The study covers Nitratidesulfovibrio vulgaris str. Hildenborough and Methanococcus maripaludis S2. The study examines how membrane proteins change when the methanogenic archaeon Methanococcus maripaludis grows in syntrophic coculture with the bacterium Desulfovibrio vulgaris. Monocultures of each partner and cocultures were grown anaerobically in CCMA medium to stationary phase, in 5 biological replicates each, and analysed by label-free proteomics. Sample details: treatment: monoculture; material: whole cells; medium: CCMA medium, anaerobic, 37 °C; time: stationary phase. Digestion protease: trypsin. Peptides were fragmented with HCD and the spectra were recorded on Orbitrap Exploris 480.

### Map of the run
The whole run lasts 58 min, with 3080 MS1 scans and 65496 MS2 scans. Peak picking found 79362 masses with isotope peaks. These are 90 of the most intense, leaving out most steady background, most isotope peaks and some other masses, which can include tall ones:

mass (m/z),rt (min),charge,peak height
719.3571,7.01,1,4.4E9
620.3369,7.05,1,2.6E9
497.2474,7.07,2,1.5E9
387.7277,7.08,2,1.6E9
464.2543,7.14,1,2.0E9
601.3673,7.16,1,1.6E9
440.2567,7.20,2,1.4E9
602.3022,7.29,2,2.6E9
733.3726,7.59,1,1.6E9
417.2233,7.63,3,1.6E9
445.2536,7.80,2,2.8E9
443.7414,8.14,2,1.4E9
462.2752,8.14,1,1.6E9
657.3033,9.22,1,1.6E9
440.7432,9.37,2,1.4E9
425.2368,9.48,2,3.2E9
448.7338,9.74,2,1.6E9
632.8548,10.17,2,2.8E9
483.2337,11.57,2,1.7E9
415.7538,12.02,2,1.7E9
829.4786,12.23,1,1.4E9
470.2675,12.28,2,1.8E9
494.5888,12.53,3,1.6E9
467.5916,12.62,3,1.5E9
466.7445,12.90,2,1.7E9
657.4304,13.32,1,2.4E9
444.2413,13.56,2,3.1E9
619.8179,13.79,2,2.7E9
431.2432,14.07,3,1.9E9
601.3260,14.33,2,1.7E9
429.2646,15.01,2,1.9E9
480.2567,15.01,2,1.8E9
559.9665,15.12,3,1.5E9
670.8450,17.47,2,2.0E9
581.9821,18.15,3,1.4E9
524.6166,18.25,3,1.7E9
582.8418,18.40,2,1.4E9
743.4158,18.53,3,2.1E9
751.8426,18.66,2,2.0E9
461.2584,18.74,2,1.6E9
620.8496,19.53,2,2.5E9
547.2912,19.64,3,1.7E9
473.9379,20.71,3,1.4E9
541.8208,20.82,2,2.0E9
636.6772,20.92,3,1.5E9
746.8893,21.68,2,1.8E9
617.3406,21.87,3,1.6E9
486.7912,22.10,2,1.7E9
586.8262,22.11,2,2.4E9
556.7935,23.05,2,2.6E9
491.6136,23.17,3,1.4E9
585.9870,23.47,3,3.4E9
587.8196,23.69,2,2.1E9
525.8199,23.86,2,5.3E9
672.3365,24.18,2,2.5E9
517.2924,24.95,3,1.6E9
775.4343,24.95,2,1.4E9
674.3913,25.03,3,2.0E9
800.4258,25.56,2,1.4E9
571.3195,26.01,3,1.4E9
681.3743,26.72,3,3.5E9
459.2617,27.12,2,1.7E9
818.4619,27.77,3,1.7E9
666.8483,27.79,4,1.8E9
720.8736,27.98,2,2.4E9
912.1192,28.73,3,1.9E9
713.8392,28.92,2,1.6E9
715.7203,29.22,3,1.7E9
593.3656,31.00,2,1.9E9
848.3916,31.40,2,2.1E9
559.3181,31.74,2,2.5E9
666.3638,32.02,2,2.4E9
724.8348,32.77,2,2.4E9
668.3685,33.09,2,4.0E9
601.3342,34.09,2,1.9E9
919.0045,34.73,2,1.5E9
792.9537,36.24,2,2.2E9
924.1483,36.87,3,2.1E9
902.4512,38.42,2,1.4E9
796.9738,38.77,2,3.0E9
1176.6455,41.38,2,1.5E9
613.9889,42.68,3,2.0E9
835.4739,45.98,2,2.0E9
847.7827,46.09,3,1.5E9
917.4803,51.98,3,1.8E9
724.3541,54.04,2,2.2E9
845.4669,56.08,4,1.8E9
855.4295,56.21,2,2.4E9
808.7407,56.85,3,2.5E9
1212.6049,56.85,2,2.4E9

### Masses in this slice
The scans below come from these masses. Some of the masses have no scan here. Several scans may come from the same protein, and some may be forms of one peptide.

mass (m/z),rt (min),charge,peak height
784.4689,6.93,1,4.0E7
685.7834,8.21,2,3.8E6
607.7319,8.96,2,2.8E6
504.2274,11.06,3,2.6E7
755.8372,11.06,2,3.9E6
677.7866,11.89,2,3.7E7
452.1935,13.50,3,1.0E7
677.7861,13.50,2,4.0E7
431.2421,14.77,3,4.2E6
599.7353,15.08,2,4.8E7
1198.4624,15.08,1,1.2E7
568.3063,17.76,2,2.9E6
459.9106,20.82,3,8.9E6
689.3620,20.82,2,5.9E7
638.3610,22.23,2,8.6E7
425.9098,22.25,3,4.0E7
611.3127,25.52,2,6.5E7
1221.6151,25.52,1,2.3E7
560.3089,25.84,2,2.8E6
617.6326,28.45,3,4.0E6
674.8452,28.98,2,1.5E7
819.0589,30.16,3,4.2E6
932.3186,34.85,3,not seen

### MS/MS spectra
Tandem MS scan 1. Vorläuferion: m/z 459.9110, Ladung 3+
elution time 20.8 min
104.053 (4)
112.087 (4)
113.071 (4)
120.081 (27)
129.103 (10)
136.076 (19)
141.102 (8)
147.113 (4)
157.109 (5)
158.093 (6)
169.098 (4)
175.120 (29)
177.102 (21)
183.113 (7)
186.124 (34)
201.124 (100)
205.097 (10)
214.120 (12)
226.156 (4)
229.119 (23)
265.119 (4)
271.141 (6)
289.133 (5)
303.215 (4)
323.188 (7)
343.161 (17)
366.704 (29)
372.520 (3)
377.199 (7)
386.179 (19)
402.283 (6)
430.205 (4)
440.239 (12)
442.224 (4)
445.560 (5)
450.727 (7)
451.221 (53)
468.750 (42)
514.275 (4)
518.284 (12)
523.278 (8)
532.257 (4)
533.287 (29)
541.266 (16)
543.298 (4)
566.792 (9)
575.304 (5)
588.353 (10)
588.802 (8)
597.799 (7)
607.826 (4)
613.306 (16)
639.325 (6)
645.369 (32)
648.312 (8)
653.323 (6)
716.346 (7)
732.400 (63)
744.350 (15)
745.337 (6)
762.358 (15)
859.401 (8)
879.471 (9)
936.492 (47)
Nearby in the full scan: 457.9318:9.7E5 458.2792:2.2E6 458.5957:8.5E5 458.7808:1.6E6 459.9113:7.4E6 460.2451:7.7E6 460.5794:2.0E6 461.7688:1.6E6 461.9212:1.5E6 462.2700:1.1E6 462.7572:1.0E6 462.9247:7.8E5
Ranked matches:
1) DLNVGFSGGEVKR, probability 99%
Protein: ABC transporter ATP-binding protein (MMP1168, Q6LY25)
Annotated peaks:
112.087: immonium R-NH3
120.081: immonium F
157.109: y1-H2O
158.093: y1-NH3
175.120: y1
177.102: internal GF-CO
186.124: internal NV-CO
201.124: a2
205.097: internal GF
214.120: internal NV
229.119: b2
271.141: internal NVG
303.215: y2
323.188: y6 2+
343.161: b3
366.704: y7 2+
402.283: y3
440.239: y8 2+
468.750: y9 2+
518.284: y10 2+
566.792: y11-NH3 2+
575.304: y11 2+
588.353: y5
645.369: y6
732.400: y7
879.471: y8
936.492: y9

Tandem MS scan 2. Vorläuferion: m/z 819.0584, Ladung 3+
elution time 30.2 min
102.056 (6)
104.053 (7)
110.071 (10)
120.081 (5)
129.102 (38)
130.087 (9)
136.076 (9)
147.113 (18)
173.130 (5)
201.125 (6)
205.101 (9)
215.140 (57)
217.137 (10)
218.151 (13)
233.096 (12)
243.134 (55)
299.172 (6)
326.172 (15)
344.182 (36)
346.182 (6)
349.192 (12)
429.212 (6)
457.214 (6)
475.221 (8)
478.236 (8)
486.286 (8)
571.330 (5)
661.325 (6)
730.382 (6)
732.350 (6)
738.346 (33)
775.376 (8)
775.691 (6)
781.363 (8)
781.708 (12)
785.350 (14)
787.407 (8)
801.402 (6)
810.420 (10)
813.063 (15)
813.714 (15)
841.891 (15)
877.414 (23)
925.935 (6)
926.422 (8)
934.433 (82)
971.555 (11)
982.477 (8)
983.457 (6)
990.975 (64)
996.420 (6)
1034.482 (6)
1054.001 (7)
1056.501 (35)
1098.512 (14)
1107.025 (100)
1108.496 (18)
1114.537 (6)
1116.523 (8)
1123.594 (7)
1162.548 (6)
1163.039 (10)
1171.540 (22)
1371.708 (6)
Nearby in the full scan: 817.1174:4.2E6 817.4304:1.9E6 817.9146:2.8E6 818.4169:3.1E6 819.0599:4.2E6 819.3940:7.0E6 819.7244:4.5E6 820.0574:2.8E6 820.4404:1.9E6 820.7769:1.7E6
Ranked matches:
1) LETMINAISKRSDEEMEEMAK, probability 99%
Protein: ABC transporter ATP-binding protein (MMP1168, Q6LY25)
Annotated peaks:
102.056: immonium E
104.053: immonium M
129.102: y1-H2O
130.087: y1-NH3
147.113: y1
201.125: y2-NH3
205.101: internal TM-CO
215.140: a2
218.151: y2
233.096: internal TM
243.134: b2
299.172: internal INA
326.172: b3-H2O
344.182: b3
346.182: internal TMI
349.192: y3
457.214: b4-H2O
475.221: b4
478.236: y4
730.382: b13 2+
738.346: y19 3+
781.363: y20 3+
785.350: y13 2+
813.063: precursor-H2O 3+
841.891: y14 2+
877.414: y15 2+
934.433: y16 2+
990.975: y17 2+
1054.001: b18 2+
1056.501: y18 2+
1098.512: y19-NH3 2+
1107.025: y19 2+
1162.548: y20-H2O 2+
1163.039: y20-NH3 2+
1171.540: y20 2+

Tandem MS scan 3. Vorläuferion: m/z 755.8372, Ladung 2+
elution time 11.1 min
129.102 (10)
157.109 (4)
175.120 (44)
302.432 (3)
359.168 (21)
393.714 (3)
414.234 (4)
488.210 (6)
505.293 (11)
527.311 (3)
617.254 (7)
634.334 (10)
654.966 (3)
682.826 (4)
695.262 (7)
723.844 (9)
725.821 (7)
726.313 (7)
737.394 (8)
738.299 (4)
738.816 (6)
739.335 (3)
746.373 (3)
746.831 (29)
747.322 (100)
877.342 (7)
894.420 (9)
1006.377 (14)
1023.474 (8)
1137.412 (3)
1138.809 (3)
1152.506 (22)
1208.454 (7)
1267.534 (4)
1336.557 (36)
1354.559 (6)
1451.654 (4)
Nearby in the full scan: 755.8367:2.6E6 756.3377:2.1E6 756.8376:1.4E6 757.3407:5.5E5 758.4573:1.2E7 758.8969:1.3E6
Ranked matches:
1) RSDEEMEEMAKR, probability 99%
Protein: ABC transporter ATP-binding protein (MMP1168, Q6LY25)
Annotated peaks:
157.109: y1-H2O
175.120: y1
359.168: b3
488.210: b4
505.293: y4
617.254: b5
634.334: y5
746.831: precursor-H2O 2+
747.322: precursor-NH3 2+
877.342: b7
894.420: y7
1006.377: b8
1023.474: y8
1137.412: b9
1152.506: y9
1208.454: b10
1267.534: y10
1336.557: b11
1354.559: y11

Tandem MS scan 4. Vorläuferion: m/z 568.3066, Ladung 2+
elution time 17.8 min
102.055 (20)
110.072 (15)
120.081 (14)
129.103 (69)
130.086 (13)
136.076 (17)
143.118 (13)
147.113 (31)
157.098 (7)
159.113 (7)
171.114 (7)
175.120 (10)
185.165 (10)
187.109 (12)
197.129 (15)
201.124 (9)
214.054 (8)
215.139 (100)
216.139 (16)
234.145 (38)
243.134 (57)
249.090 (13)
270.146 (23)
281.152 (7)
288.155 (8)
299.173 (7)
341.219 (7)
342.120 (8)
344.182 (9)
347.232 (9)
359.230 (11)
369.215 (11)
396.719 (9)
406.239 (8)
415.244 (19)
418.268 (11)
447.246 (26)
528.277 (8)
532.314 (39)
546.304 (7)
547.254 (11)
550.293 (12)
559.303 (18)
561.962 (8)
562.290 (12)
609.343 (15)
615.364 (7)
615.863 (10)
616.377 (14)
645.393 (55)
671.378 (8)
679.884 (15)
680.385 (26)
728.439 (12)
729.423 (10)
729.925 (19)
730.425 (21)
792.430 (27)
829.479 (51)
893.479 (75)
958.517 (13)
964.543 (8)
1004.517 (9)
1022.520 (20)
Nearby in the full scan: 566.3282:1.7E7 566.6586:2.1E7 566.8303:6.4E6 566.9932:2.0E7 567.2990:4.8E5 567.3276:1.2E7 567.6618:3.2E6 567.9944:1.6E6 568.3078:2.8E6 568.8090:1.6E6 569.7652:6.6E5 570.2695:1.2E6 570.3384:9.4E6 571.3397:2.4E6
Compared with scan 2, the neutral mass is about 1319.55 Da lighter. Shared peaks include scan 2's b2, b3 and y1. Moved by the same mass, divided by the ion's charge: scan 2's y18 2+ to 396.719 (y7 2+ here), y19 2+ to 447.246 (y8 2+ here).
Ranked matches:
1) LETM[Oxidation]INAISK, probability 99%
Protein: ABC transporter ATP-binding protein (MMP1168, Q6LY25)
Annotated peaks:
102.055: immonium E
129.103: y1-H2O
130.086: y1-NH3
147.113: y1
201.124: internal IS
215.139: a2
234.145: y2
243.134: b2
249.090: internal TM[Oxidation]
299.173: internal INA
344.182: b3
347.232: y3
396.719: y7 2+
415.244: y8-CH4SO 2+
418.268: y4
447.246: y8 2+
532.314: y5
559.303: precursor-H2O 2+
645.393: y6
792.430: y7
829.479: y8-CH4SO
893.479: y8
958.517: y9-CH4SO
1004.517: y9-H2O
1022.520: y9

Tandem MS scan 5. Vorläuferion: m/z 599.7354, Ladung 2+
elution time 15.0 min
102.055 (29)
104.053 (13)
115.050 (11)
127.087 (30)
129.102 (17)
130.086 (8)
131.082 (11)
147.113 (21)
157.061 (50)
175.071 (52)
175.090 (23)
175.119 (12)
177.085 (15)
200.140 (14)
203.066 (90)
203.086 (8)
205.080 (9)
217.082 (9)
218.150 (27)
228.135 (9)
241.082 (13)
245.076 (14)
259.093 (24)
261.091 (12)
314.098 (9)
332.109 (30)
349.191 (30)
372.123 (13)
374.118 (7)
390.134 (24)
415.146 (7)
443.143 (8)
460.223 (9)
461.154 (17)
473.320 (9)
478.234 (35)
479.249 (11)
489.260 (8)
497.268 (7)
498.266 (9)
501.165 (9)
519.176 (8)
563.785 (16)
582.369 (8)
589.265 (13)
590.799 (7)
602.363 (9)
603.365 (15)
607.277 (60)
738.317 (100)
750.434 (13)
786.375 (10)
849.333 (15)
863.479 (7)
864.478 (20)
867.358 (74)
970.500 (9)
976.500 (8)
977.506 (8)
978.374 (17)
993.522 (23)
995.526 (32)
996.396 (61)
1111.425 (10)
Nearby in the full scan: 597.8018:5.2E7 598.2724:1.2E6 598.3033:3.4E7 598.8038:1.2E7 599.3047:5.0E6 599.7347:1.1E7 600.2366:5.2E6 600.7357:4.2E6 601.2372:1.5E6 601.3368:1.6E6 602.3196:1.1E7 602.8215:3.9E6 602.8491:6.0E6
Compared with scan 2, the neutral mass is about 1256.70 Da lighter. Shared peaks include that scan's y1, y2, y3 and y4.
Ranked matches:
1) SDEEMEEMAK, probability 99%
Protein: ABC transporter ATP-binding protein (MMP1168, Q6LY25)
Annotated peaks:
102.055: immonium E
104.053: immonium M
129.102: y1-H2O
130.086: y1-NH3
147.113: y1
175.071: a2
175.090: internal MA-CO
200.140: y2-H2O
203.066: b2
203.086: internal MA
217.082: internal DE-CO
218.150: y2
241.082: internal EE-H2O
245.076: internal DE
259.093: internal EE
261.091: internal EM
314.098: b3-H2O
332.109: b3
349.191: y3
372.123: internal EEM-H2O
374.118: internal DEE
390.134: internal EEM
443.143: b4-H2O
460.223: y4-H2O
461.154: b4
478.234: y4
519.176: internal EEME
589.265: y5-H2O
607.277: y5
738.317: y6
867.358: y7
996.396: y8
1111.425: y9

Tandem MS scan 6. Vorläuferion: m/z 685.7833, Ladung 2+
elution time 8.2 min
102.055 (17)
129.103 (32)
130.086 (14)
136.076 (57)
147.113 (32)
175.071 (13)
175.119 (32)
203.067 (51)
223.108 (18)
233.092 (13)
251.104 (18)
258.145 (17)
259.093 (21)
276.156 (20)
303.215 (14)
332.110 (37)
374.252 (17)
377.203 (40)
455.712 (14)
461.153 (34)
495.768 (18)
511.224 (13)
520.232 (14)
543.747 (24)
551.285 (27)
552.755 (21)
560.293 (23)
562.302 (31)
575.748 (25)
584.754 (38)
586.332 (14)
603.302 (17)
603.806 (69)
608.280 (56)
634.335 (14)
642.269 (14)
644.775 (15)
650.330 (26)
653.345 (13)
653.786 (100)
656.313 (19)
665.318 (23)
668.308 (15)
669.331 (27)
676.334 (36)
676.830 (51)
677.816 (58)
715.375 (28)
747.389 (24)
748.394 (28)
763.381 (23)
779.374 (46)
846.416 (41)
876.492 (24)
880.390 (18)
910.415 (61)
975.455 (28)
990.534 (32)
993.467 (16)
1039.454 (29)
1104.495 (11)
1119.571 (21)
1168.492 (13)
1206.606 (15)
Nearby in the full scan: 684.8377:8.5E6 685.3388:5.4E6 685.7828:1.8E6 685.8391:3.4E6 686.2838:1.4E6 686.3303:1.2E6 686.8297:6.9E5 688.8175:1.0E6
Compared with scan 5, the neutral mass is about 172.10 Da heavier. The peaks in common include scan 5's b2, b3 and b4. Moved by the same mass: that scan's y4 to 650.330 (y5 here), y5 to 779.374 (y6 here), y6 to 910.415 (y7 here), y7 to 1039.454 (y8 here), y8 to 1168.492 (y9 here).
Ranked matches:
1) SDEEMEEM[Oxidation]AKR, probability 75%
2) SDEEM[Oxidation]EEMAKR, probability 20%
Protein: ABC transporter ATP-binding protein (MMP1168, Q6LY25)
Annotated peaks (top candidate):
102.055: immonium E
175.071: a2
175.119: y1
203.067: b2
303.215: y2
332.110: b3
374.252: y3
455.712: y7 2+
461.153: b4
511.224: y8-H2O 2+
520.232: y8 2+
552.755: y9-CH4SO 2+
575.748: y9-H2O 2+
584.754: y9 2+
586.332: y5-CH4SO
642.269: y10 2+
650.330: y5
653.786: precursor-CH4SO 2+
715.375: y6-CH4SO
779.374: y6
846.416: y7-CH4SO
910.415: y7
975.455: y8-CH4SO
1039.454: y8
1104.495: y9-CH4SO
1168.492: y9

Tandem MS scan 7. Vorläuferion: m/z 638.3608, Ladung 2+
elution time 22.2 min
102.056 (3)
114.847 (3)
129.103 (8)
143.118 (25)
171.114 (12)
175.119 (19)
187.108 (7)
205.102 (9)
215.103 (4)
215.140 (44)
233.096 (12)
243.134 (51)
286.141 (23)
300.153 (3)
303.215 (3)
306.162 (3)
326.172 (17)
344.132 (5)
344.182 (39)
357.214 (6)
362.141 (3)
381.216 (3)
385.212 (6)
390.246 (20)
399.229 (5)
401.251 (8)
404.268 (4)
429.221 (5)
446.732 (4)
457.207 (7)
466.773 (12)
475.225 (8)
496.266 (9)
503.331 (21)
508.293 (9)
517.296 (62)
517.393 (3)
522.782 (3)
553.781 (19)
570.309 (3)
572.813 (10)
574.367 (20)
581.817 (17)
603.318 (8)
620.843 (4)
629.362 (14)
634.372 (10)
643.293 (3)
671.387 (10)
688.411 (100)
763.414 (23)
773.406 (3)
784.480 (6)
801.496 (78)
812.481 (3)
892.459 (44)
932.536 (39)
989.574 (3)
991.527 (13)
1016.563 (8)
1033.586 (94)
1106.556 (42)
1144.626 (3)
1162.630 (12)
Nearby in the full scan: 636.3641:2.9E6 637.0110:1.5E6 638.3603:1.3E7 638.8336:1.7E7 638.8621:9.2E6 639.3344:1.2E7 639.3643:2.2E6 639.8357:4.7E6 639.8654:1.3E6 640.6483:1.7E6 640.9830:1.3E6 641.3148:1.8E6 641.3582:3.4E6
Relative to scan 2, this peptide measures about 1179.45 Da lighter. The peaks in common include that scan's b2, b3 and b4. Moved by the same mass, divided by the ion's charge: that scan's y17 2+ to 401.251 (y7 2+ here), y18 2+ to 466.773 (y8 2+ here), y19 2+ to 517.296 (y9 2+ here), y20 2+ to 581.817 (y10 2+ here).
Ranked matches:
1) LETMINAISKR, probability 99%
Protein: ABC transporter ATP-binding protein (MMP1168, Q6LY25)
Annotated peaks:
102.056: immonium E
175.119: y1
205.102: internal TM-CO
215.140: a2
233.096: internal TM
243.134: b2
303.215: y2
326.172: b3-H2O
344.182: b3
362.141: internal ETM
390.246: y3
401.251: y7 2+
466.773: y8 2+
475.225: b4
503.331: y4
508.293: y9-H2O 2+
517.296: y9 2+
572.813: y10-H2O 2+
574.367: y5
581.817: y10 2+
671.387: y6-NH3
688.411: y6
801.496: y7
932.536: y8
1016.563: y9-NH3
1033.586: y9
1144.626: y10-H2O
1162.630: y10
Likely co-fragmented peptide: AVDVEEMVTKR, 2+, precursor 638.84. Ions: b2 171.114, b3 286.141, b4 385.212, y5 634.372, b6 643.293, y6 763.414, y7 892.459, y8 991.527, y9 1106.556

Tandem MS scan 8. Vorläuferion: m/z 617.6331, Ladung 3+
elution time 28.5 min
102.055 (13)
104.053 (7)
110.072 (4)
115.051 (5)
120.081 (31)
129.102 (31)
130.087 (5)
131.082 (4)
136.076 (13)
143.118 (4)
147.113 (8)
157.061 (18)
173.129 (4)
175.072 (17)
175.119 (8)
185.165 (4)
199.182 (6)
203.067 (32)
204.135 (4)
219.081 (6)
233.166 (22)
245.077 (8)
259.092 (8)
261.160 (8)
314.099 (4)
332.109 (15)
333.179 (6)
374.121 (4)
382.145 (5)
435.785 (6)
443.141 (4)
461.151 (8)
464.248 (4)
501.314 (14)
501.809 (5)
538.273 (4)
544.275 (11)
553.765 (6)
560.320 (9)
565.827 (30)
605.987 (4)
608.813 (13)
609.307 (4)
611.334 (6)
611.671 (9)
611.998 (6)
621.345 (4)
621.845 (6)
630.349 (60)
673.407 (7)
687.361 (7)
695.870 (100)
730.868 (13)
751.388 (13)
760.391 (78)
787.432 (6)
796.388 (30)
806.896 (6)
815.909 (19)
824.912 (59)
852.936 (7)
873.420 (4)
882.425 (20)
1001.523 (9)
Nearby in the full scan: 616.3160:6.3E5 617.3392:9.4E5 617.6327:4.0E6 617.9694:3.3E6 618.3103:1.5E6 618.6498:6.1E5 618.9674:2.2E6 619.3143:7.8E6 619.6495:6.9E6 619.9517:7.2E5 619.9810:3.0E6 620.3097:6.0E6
Against scan 5, this peptide measures about 652.42 Da heavier. The peaks in common include scan 5's b2, b3 and b4.
Ranked matches:
1) SDEEMEEMAKRLNIR, probability 99%
Protein: ABC transporter ATP-binding protein (MMP1168, Q6LY25)
Annotated peaks:
102.055: immonium E
104.053: immonium M
175.072: a2
175.119: y1
203.067: b2
245.077: internal DE
259.092: internal EE
314.099: b3-H2O
332.109: b3
374.121: internal DEE
435.785: y7 2+
443.141: b4-H2O
461.151: b4
565.827: y9 2+
621.345: y10-H2O 2+
630.349: y10 2+
687.361: y11-NH3 2+
695.870: y11 2+
751.388: y12-H2O 2+
760.391: y12 2+
815.909: y13-H2O 2+
824.912: y13 2+
873.420: y14-H2O 2+
882.425: y14 2+

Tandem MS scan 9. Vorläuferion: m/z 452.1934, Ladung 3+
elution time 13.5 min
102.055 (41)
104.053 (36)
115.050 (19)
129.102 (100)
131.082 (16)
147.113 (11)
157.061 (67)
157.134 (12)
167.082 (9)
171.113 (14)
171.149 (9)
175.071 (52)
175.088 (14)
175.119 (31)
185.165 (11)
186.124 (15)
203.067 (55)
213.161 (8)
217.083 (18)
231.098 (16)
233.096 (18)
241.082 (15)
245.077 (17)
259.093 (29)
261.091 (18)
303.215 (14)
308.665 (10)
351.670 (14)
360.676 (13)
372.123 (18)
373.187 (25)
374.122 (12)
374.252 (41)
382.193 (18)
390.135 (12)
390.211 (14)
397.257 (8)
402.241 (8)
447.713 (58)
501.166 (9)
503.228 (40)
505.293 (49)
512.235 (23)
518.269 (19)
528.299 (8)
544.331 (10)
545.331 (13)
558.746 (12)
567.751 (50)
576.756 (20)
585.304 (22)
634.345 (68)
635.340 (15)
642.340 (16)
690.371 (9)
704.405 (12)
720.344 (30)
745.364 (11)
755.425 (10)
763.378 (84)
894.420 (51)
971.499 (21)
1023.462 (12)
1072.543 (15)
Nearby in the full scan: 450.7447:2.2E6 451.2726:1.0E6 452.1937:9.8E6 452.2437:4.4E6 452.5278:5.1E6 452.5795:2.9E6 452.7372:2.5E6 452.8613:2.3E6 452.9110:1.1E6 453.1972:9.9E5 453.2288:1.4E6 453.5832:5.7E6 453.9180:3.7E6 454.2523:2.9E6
Relative to scan 3, this peptide measures about 156.10 Da lighter. The peaks in common include that scan's y1, y4, y7 and y8. Moved by the same mass: that scan's b3 to 203.067 (b2 here).
Ranked matches:
1) SDEEMEEMAKR, probability 99%
Protein: ABC transporter ATP-binding protein (MMP1168, Q6LY25)
Annotated peaks:
102.055: immonium E
104.053: immonium M
175.071: a2
175.119: y1
203.067: b2
217.083: internal DE-CO
231.098: internal EE-CO
233.096: internal EM-CO
241.082: internal EE-H2O
245.077: internal DE
259.093: internal EE
261.091: internal EM
303.215: y2
308.665: y5-H2O 2+
372.123: internal EEM-H2O
373.187: y6-H2O 2+
374.122: internal DEE
374.252: y3
382.193: y6 2+
390.135: internal EEM
447.713: y7 2+
503.228: y8-H2O 2+
505.293: y4
512.235: y8 2+
567.751: y9-H2O 2+
576.756: y9 2+
745.364: y6-H2O
763.378: y6
894.420: y7
1023.462: y8
Likely co-fragmented peptide: GKPTSELNMHLK, 3+, precursor 452.24. Ions: y1 147.113, b2 186.124, y3 397.257, y4 528.299, y5 642.340, y6 755.425, y8 971.499, y9 1072.543

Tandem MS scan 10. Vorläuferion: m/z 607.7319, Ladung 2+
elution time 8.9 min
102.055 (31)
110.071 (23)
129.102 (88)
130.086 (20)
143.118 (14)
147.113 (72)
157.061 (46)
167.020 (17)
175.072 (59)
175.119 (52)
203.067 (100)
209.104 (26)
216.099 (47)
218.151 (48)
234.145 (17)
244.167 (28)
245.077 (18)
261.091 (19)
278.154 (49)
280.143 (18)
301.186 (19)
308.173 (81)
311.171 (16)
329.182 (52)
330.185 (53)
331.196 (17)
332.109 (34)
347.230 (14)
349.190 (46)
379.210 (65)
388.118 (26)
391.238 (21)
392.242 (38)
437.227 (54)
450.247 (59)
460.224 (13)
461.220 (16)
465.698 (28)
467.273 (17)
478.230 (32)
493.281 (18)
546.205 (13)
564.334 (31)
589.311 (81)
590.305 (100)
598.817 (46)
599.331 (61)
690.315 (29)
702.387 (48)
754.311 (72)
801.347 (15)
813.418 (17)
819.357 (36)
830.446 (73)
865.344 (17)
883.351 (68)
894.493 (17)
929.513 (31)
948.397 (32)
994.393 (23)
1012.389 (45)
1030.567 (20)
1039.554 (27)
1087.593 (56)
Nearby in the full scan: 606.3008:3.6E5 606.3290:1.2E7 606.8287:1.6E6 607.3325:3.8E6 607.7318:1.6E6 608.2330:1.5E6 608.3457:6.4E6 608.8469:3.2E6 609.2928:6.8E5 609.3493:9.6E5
Against scan 5, the neutral mass is about 15.99 Da heavier. Shared peaks include scan 5's b2, b3, y1, y2, y3 and y4. Shifted by that mass: that scan's y6 to 754.311, y7 to 883.351, y8 to 1012.389.
Ranked matches:
1) SDEEM[Oxidation]EEMAK, probability 99%
Protein: ABC transporter ATP-binding protein (MMP1168, Q6LY25)
Annotated peaks:
102.055: immonium E
129.102: y1-H2O
130.086: y1-NH3
147.113: y1
175.072: a2
203.067: b2
218.151: y2
332.109: b3
349.190: y3
460.224: y4-H2O
478.230: y4
690.315: y6-CH4SO
754.311: y6
819.357: y7-CH4SO
865.344: y7-H2O
883.351: y7
948.397: y8-CH4SO
994.393: y8-H2O
1012.389: y8
Likely co-fragmented peptide: KGTVQLTANQR, 2+, precursor 608.35. Ions: y1 175.119, y6 702.387, y7 830.446, y8 929.513, y9 1030.567

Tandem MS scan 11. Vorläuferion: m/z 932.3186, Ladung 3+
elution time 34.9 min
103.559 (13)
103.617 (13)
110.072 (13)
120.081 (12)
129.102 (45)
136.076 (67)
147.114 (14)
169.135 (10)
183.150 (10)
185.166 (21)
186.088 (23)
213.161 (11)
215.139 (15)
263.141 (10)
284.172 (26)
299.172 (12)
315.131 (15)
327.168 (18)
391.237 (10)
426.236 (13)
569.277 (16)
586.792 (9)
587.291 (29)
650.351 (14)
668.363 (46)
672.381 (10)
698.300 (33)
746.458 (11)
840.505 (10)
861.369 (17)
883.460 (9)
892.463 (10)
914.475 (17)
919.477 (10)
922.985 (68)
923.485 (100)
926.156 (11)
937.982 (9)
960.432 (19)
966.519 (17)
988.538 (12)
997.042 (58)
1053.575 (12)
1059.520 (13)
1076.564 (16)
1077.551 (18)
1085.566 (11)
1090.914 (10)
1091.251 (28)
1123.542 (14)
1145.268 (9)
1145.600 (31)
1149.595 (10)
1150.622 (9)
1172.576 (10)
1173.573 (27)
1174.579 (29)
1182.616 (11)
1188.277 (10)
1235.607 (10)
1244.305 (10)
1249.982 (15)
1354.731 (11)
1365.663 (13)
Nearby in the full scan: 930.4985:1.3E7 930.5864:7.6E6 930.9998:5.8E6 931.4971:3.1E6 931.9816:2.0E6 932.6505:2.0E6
Ranked matches: unidentified

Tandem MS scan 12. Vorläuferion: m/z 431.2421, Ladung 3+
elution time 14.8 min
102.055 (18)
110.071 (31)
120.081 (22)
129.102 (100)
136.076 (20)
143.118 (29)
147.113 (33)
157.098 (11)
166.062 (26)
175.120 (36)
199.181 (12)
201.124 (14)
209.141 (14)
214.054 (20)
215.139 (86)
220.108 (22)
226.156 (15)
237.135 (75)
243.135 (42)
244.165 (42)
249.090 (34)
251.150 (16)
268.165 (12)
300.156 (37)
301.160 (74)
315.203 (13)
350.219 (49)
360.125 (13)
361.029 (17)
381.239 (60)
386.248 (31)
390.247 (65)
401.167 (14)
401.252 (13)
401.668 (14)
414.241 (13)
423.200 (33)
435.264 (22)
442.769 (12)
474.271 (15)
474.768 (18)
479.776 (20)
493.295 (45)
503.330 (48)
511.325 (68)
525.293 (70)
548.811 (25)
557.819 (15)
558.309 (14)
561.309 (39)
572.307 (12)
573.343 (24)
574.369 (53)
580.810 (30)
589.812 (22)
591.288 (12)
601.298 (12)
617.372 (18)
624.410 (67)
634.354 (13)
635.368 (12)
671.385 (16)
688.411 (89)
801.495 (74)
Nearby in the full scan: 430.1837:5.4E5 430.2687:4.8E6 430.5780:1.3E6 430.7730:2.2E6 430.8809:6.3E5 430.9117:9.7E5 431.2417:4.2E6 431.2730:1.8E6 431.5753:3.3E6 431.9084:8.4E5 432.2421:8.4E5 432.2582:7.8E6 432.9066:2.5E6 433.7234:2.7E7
Compared with scan 7, the neutral mass is about 16.00 Da heavier. Recurring here: that scan's b2, y1, y3, y4, y5, y6, y7 and y7 2+. Shifted by that mass, divided by the ion's charge: that scan's y8 2+ to 474.768, y9 2+ to 525.293, y10 2+ to 589.812.
Ranked matches:
1) LETM[Oxidation]INAISKR, probability 99%
Protein: ABC transporter ATP-binding protein (MMP1168, Q6LY25)
Annotated peaks:
102.055: immonium E
175.120: y1
215.139: a2
243.135: b2
390.247: y3
401.252: y7 2+
442.769: y8-CH4SO 2+
474.768: y8 2+
493.295: y9-CH4SO 2+
503.330: y4
525.293: y9 2+
557.819: y10-CH4SO 2+
574.369: y5
580.810: y10-H2O 2+
589.812: y10 2+
671.385: y6-NH3
688.411: y6
801.495: y7
Likely co-fragmented peptide: VHLPVAPK, 2+, precursor 430.77. Ions: y1 147.113, b2 237.135, y2 244.165, y3 315.203, b3 350.219, y5 511.325, y6 624.410

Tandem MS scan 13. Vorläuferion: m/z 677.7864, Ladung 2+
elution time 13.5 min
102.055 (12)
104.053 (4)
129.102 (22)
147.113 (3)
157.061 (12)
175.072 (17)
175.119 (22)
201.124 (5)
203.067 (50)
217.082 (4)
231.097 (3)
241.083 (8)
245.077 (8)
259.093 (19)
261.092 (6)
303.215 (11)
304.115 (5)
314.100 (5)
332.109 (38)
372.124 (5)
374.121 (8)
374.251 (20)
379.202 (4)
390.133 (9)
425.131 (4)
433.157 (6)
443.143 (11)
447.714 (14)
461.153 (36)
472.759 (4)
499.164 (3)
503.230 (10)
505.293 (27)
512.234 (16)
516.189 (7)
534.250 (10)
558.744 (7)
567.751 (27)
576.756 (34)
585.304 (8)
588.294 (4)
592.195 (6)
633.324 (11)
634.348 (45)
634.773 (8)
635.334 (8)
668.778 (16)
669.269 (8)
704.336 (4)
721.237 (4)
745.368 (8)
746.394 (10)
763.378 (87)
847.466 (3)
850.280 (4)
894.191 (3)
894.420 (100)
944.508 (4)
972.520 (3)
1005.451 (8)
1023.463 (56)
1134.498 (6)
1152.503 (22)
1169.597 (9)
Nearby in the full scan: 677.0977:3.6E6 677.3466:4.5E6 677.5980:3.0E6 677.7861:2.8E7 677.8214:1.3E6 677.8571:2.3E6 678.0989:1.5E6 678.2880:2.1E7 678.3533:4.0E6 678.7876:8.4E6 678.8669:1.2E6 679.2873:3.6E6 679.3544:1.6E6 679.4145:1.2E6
Same neutral mass as scan 9, at another charge and at about the same time. Recurring here: that scan's y3, y4, y6, y7, y7 2+, y8, y8 2+ and y9 2+.
Ranked matches:
1) SDEEMEEMAKR, probability 99%
Protein: ABC transporter ATP-binding protein (MMP1168, Q6LY25)
Annotated peaks:
102.055: immonium E
104.053: immonium M
175.072: a2
175.119: y1
203.067: b2
217.082: internal DE-CO
231.097: internal EE-CO
241.083: internal EE-H2O
245.077: internal DE
259.093: internal EE
261.092: internal EM
303.215: y2
304.115: a3
314.100: b3-H2O
332.109: b3
372.124: internal EEM-H2O
374.121: internal DEE
374.251: y3
390.133: internal EEM
433.157: a4
443.143: b4-H2O
447.714: y7 2+
461.153: b4
503.230: y8-H2O 2+
505.293: y4
512.234: y8 2+
567.751: y9-H2O 2+
576.756: y9 2+
592.195: b5
668.778: precursor-H2O 2+
669.269: precursor-NH3 2+
721.237: b6
745.368: y6-H2O
763.378: y6
850.280: b7
894.420: y7
1005.451: y8-H2O
1023.463: y8
1134.498: y9-H2O
1152.503: y9

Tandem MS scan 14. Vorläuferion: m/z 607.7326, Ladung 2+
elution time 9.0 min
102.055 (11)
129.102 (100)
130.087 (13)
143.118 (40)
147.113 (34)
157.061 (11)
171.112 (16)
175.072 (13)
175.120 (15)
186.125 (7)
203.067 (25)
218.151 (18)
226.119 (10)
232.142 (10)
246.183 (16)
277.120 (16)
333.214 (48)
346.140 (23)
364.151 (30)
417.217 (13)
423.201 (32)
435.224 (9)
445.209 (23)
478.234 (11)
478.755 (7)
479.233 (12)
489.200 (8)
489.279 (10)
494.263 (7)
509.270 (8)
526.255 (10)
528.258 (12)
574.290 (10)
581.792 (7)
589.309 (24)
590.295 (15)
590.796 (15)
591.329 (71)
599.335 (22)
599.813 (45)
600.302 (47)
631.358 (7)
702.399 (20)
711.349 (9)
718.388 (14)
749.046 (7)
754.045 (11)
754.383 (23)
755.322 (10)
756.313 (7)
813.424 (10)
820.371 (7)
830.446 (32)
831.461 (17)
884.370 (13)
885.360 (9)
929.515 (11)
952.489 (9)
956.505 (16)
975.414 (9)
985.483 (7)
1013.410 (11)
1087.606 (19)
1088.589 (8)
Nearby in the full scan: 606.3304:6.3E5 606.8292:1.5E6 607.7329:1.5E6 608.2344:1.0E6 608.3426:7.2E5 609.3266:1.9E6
Same precursor as scan 10 and at about the same time. Shared peaks include scan 10's b2, y1, y2 and y4.
Ranked matches:
1) SDEEM[Oxidation]EEMAK, probability 90%
Protein: ABC transporter ATP-binding protein (MMP1168, Q6LY25)
Annotated peaks:
102.055: immonium E
129.102: y1-H2O
130.087: y1-NH3
147.113: y1
175.072: a2
203.067: b2
218.151: y2
478.234: y4
Likely co-fragmented peptide: KGTVQLTANQR, 2+, precursor 608.35. Ions: y1 175.120, b2 186.125, y3 417.217, y5 589.309, y7 830.446, y8 929.515

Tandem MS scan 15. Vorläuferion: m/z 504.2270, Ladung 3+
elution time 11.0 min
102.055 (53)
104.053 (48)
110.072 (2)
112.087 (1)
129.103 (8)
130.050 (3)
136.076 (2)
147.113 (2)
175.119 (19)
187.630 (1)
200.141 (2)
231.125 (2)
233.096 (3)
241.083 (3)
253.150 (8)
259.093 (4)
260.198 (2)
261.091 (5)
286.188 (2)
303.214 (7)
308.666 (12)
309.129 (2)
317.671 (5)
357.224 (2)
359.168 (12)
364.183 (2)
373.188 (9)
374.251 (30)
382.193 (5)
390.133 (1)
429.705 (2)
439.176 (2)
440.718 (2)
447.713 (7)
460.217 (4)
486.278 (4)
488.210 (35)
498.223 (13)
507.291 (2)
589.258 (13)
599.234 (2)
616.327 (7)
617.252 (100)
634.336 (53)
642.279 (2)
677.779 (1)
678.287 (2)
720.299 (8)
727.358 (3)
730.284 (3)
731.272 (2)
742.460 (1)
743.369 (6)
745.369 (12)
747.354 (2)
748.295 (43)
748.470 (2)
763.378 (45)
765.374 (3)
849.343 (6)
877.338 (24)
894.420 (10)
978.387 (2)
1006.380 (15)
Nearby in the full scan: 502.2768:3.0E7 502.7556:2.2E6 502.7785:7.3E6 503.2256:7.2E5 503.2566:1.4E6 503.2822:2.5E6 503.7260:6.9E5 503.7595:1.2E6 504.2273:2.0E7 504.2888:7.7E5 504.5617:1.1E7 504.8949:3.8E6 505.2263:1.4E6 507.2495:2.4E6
The same neutral mass as scan 3, at another charge and at about the same time. The peaks in common include that scan's b3, b4, b5, b7, b8, y1, y5 and y7.
Ranked matches:
1) RSDEEMEEMAKR, probability 99%
Protein: ABC transporter ATP-binding protein (MMP1168, Q6LY25)
Annotated peaks:
102.055: immonium E
104.053: immonium M
112.087: immonium R-NH3
175.119: y1
187.630: y3 2+
200.141: internal AK
233.096: internal EM-CO
241.083: internal EE-H2O
253.150: y4 2+
259.093: internal EE
261.091: internal EM
286.188: y2-NH3
303.214: y2
308.666: y5-H2O 2+
309.129: b5 2+
317.671: y5 2+
357.224: y3-NH3
359.168: b3
373.188: y6-H2O 2+
374.251: y3
382.193: y6 2+
390.133: internal EEM
439.176: b7 2+
447.713: y7 2+
460.217: a4
488.210: b4
498.223: precursor-H2O 3+
589.258: a5
616.327: y5-H2O
617.252: b5
634.336: y5
720.299: a6
730.284: b6-H2O
731.272: b6-NH3
745.369: y6-H2O
748.295: b6
763.378: y6
849.343: a7
877.338: b7
894.420: y7
978.387: a8
1006.380: b8

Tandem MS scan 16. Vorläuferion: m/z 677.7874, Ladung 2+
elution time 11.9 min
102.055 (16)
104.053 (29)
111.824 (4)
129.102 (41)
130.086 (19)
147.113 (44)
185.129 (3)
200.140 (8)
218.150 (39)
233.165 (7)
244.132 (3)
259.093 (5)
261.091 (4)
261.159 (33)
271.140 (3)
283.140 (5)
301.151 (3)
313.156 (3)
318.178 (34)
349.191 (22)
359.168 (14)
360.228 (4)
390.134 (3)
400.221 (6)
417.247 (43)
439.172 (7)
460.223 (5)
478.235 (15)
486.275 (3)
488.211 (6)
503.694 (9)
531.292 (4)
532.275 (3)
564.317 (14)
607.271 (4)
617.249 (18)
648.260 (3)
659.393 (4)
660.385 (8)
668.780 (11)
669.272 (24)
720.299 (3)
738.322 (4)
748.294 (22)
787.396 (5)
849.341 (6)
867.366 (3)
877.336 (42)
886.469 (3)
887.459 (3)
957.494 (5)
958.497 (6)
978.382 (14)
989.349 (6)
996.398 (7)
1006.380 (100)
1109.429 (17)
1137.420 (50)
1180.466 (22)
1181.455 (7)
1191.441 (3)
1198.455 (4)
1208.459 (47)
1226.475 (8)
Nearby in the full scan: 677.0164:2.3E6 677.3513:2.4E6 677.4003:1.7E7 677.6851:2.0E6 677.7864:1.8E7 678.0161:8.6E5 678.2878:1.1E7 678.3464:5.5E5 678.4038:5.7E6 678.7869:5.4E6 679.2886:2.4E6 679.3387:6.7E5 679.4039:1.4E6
Compared with scan 15, this peptide measures about 156.10 Da lighter. The peaks in common include scan 15's b3, b4, b5, b6, b7, b7 2+ and b8. Moved by the same mass: that scan's y2 to 147.113 (y1 here), y3 to 218.150 (y2 here), y5 to 478.235 (y4 here), y6 to 607.271 (y5 here), y7 to 738.322 (y6 here).
Ranked matches:
1) RSDEEMEEMAK, probability 99%
Protein: ABC transporter ATP-binding protein (MMP1168, Q6LY25)
Annotated peaks:
102.055: immonium E
104.053: immonium M
129.102: y1-H2O
130.086: y1-NH3
147.113: y1
200.140: y2-H2O
218.150: y2
259.093: internal EE
261.091: internal EM
349.191: y3
359.168: b3
390.134: internal EEM
439.172: b7 2+
460.223: y4-H2O
478.235: y4
488.211: b4
503.694: b8 2+
607.271: y5
617.249: b5
668.780: precursor-H2O 2+
669.272: precursor-NH3 2+
720.299: a6
738.322: y6
748.294: b6
849.341: y7-H2O
867.366: y7
877.336: b7
978.382: a8
989.349: b8-NH3
996.398: y8
1006.380: b8
1109.429: a9
1137.420: b9
1180.466: a10
1191.441: b10-NH3
1198.455: y10
1208.459: b10

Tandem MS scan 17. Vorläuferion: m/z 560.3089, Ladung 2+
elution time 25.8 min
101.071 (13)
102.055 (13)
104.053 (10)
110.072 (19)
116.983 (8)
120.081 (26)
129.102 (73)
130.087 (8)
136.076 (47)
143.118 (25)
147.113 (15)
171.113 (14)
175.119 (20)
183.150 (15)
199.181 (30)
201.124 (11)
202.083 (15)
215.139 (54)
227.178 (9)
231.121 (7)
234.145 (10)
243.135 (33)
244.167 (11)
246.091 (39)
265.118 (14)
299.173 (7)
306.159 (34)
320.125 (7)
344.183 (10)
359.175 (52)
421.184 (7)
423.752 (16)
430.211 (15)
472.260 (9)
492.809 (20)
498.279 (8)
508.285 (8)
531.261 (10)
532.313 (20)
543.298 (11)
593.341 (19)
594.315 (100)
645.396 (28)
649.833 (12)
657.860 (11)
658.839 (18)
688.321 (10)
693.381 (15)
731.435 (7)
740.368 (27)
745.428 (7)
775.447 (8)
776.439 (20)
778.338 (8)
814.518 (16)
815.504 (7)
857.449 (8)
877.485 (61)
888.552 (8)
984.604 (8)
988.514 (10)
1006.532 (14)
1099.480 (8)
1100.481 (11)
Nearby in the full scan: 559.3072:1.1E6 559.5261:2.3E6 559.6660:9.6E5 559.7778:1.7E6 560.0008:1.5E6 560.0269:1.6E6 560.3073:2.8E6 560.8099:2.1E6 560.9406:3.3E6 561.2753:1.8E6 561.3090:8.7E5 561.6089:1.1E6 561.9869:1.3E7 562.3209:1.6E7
Relative to scan 4, the neutral mass is about 16.00 Da lighter. Recurring here: that scan's b2, b3, y1, y2, y5 and y6. Shifted by that mass: that scan's y7 to 776.439, y8 to 877.485, y9 to 1006.532.
Ranked matches:
1) LETMINAISK, probability 99%
Protein: ABC transporter ATP-binding protein (MMP1168, Q6LY25)
Annotated peaks:
102.055: immonium E
104.053: immonium M
129.102: y1-H2O
130.087: y1-NH3
147.113: y1
215.139: a2
234.145: y2
243.135: b2
299.173: internal INA
344.183: b3
359.175: internal MIN
430.211: internal MINA
532.313: y5
645.396: y6
776.439: y7
877.485: y8
988.514: y9-H2O
1006.532: y9

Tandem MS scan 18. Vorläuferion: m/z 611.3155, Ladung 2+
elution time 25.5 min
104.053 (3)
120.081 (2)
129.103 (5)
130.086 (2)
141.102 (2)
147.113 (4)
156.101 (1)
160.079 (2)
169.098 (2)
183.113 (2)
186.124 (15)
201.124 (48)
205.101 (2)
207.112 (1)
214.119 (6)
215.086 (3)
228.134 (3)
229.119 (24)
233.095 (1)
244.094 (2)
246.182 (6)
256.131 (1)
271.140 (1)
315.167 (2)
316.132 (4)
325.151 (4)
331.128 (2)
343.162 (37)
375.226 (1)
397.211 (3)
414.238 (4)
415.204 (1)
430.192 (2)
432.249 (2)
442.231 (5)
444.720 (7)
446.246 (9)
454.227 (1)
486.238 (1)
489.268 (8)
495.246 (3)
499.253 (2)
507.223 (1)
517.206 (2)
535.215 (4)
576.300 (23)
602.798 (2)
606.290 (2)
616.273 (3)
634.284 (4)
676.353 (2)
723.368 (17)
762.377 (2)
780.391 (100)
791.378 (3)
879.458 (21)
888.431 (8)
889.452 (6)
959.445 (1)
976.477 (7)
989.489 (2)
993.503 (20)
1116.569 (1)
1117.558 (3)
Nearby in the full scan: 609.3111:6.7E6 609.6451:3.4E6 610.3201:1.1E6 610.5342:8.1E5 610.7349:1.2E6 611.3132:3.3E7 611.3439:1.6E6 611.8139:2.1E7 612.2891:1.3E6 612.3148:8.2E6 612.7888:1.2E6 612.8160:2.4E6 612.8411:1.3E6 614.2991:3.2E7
Against scan 1, the neutral mass is about 156.09 Da lighter. Shared peaks include scan 1's b2 and b3. Moved by the same mass: scan 1's y3 to 246.182 (y2 here), y5 to 432.249 (y4 here), y6 to 489.268 (y5 here), y7 to 576.300 (y6 here), y8 to 723.368 (y7 here).
Ranked matches:
1) DLNVGFSGGEVK, probability 90%
Protein: ABC transporter ATP-binding protein (MMP1168, Q6LY25)
Annotated peaks:
120.081: immonium F
129.103: y1-H2O
130.086: y1-NH3
147.113: y1
186.124: internal NV-CO
201.124: a2
214.119: internal NV
228.134: internal LN
229.119: b2
244.094: internal GGE
246.182: y2
271.140: internal NVG
315.167: a3
325.151: b3-H2O
331.128: internal SGGE
343.162: b3
375.226: y3
414.238: y4-H2O
432.249: y4
442.231: b4
489.268: y5
499.253: b5
576.300: y6
602.798: precursor-NH3 2+
723.368: y7
762.377: y8-H2O
780.391: y8
879.458: y9
976.477: y10-NH3
993.503: y10
Likely co-fragmented peptide: MTTPDMVPAMK, 2+, precursor 611.29. Ions: b2 233.095, y4 446.246, y6 676.353, y7 791.378, y8 888.431

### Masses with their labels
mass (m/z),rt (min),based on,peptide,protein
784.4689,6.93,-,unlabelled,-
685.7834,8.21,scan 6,SDEEMEEM[Oxidation]AKR (site uncertain),ABC transporter ATP-binding protein (Q6LY25)
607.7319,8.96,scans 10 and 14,SDEEM[Oxidation]EEMAK,ABC transporter ATP-binding protein (Q6LY25)
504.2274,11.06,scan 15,RSDEEMEEMAKR,ABC transporter ATP-binding protein (Q6LY25)
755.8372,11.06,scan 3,RSDEEMEEMAKR,ABC transporter ATP-binding protein (Q6LY25)
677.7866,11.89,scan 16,RSDEEMEEMAK,ABC transporter ATP-binding protein (Q6LY25)
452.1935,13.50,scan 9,SDEEMEEMAKR,ABC transporter ATP-binding protein (Q6LY25)
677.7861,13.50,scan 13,SDEEMEEMAKR,ABC transporter ATP-binding protein (Q6LY25)
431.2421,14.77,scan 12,LETM[Oxidation]INAISKR,ABC transporter ATP-binding protein (Q6LY25)
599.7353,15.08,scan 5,SDEEMEEMAK,ABC transporter ATP-binding protein (Q6LY25)
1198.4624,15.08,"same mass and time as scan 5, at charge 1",SDEEMEEMAK,ABC transporter ATP-binding protein (Q6LY25)
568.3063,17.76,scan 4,LETM[Oxidation]INAISK,ABC transporter ATP-binding protein (Q6LY25)
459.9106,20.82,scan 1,DLNVGFSGGEVKR,ABC transporter ATP-binding protein (Q6LY25)
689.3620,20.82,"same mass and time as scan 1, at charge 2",DLNVGFSGGEVKR,ABC transporter ATP-binding protein (Q6LY25)
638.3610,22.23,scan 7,LETMINAISKR,ABC transporter ATP-binding protein (Q6LY25)
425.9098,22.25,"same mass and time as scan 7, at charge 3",LETMINAISKR,ABC transporter ATP-binding protein (Q6LY25)
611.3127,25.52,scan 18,DLNVGFSGGEVK,ABC transporter ATP-binding protein (Q6LY25)
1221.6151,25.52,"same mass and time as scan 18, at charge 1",DLNVGFSGGEVK,ABC transporter ATP-binding protein (Q6LY25)
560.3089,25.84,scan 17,LETMINAISK,ABC transporter ATP-binding protein (Q6LY25)
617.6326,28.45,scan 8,SDEEMEEMAKRLNIR,ABC transporter ATP-binding protein (Q6LY25)
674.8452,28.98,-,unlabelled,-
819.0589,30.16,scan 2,LETMINAISKRSDEEMEEMAK,ABC transporter ATP-binding protein (Q6LY25)
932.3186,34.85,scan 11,unlabelled,-

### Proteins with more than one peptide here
- Scans 1, 2, 3, 4, 5, 6, 7, 8, 9, 10, 12, 13, 14, 15, 16, 17 and 18: 10 peptides of ABC transporter ATP-binding protein (MMP1168, Q6LY25). These scans cover residues 95-120 and 126-138 of its 248 residues.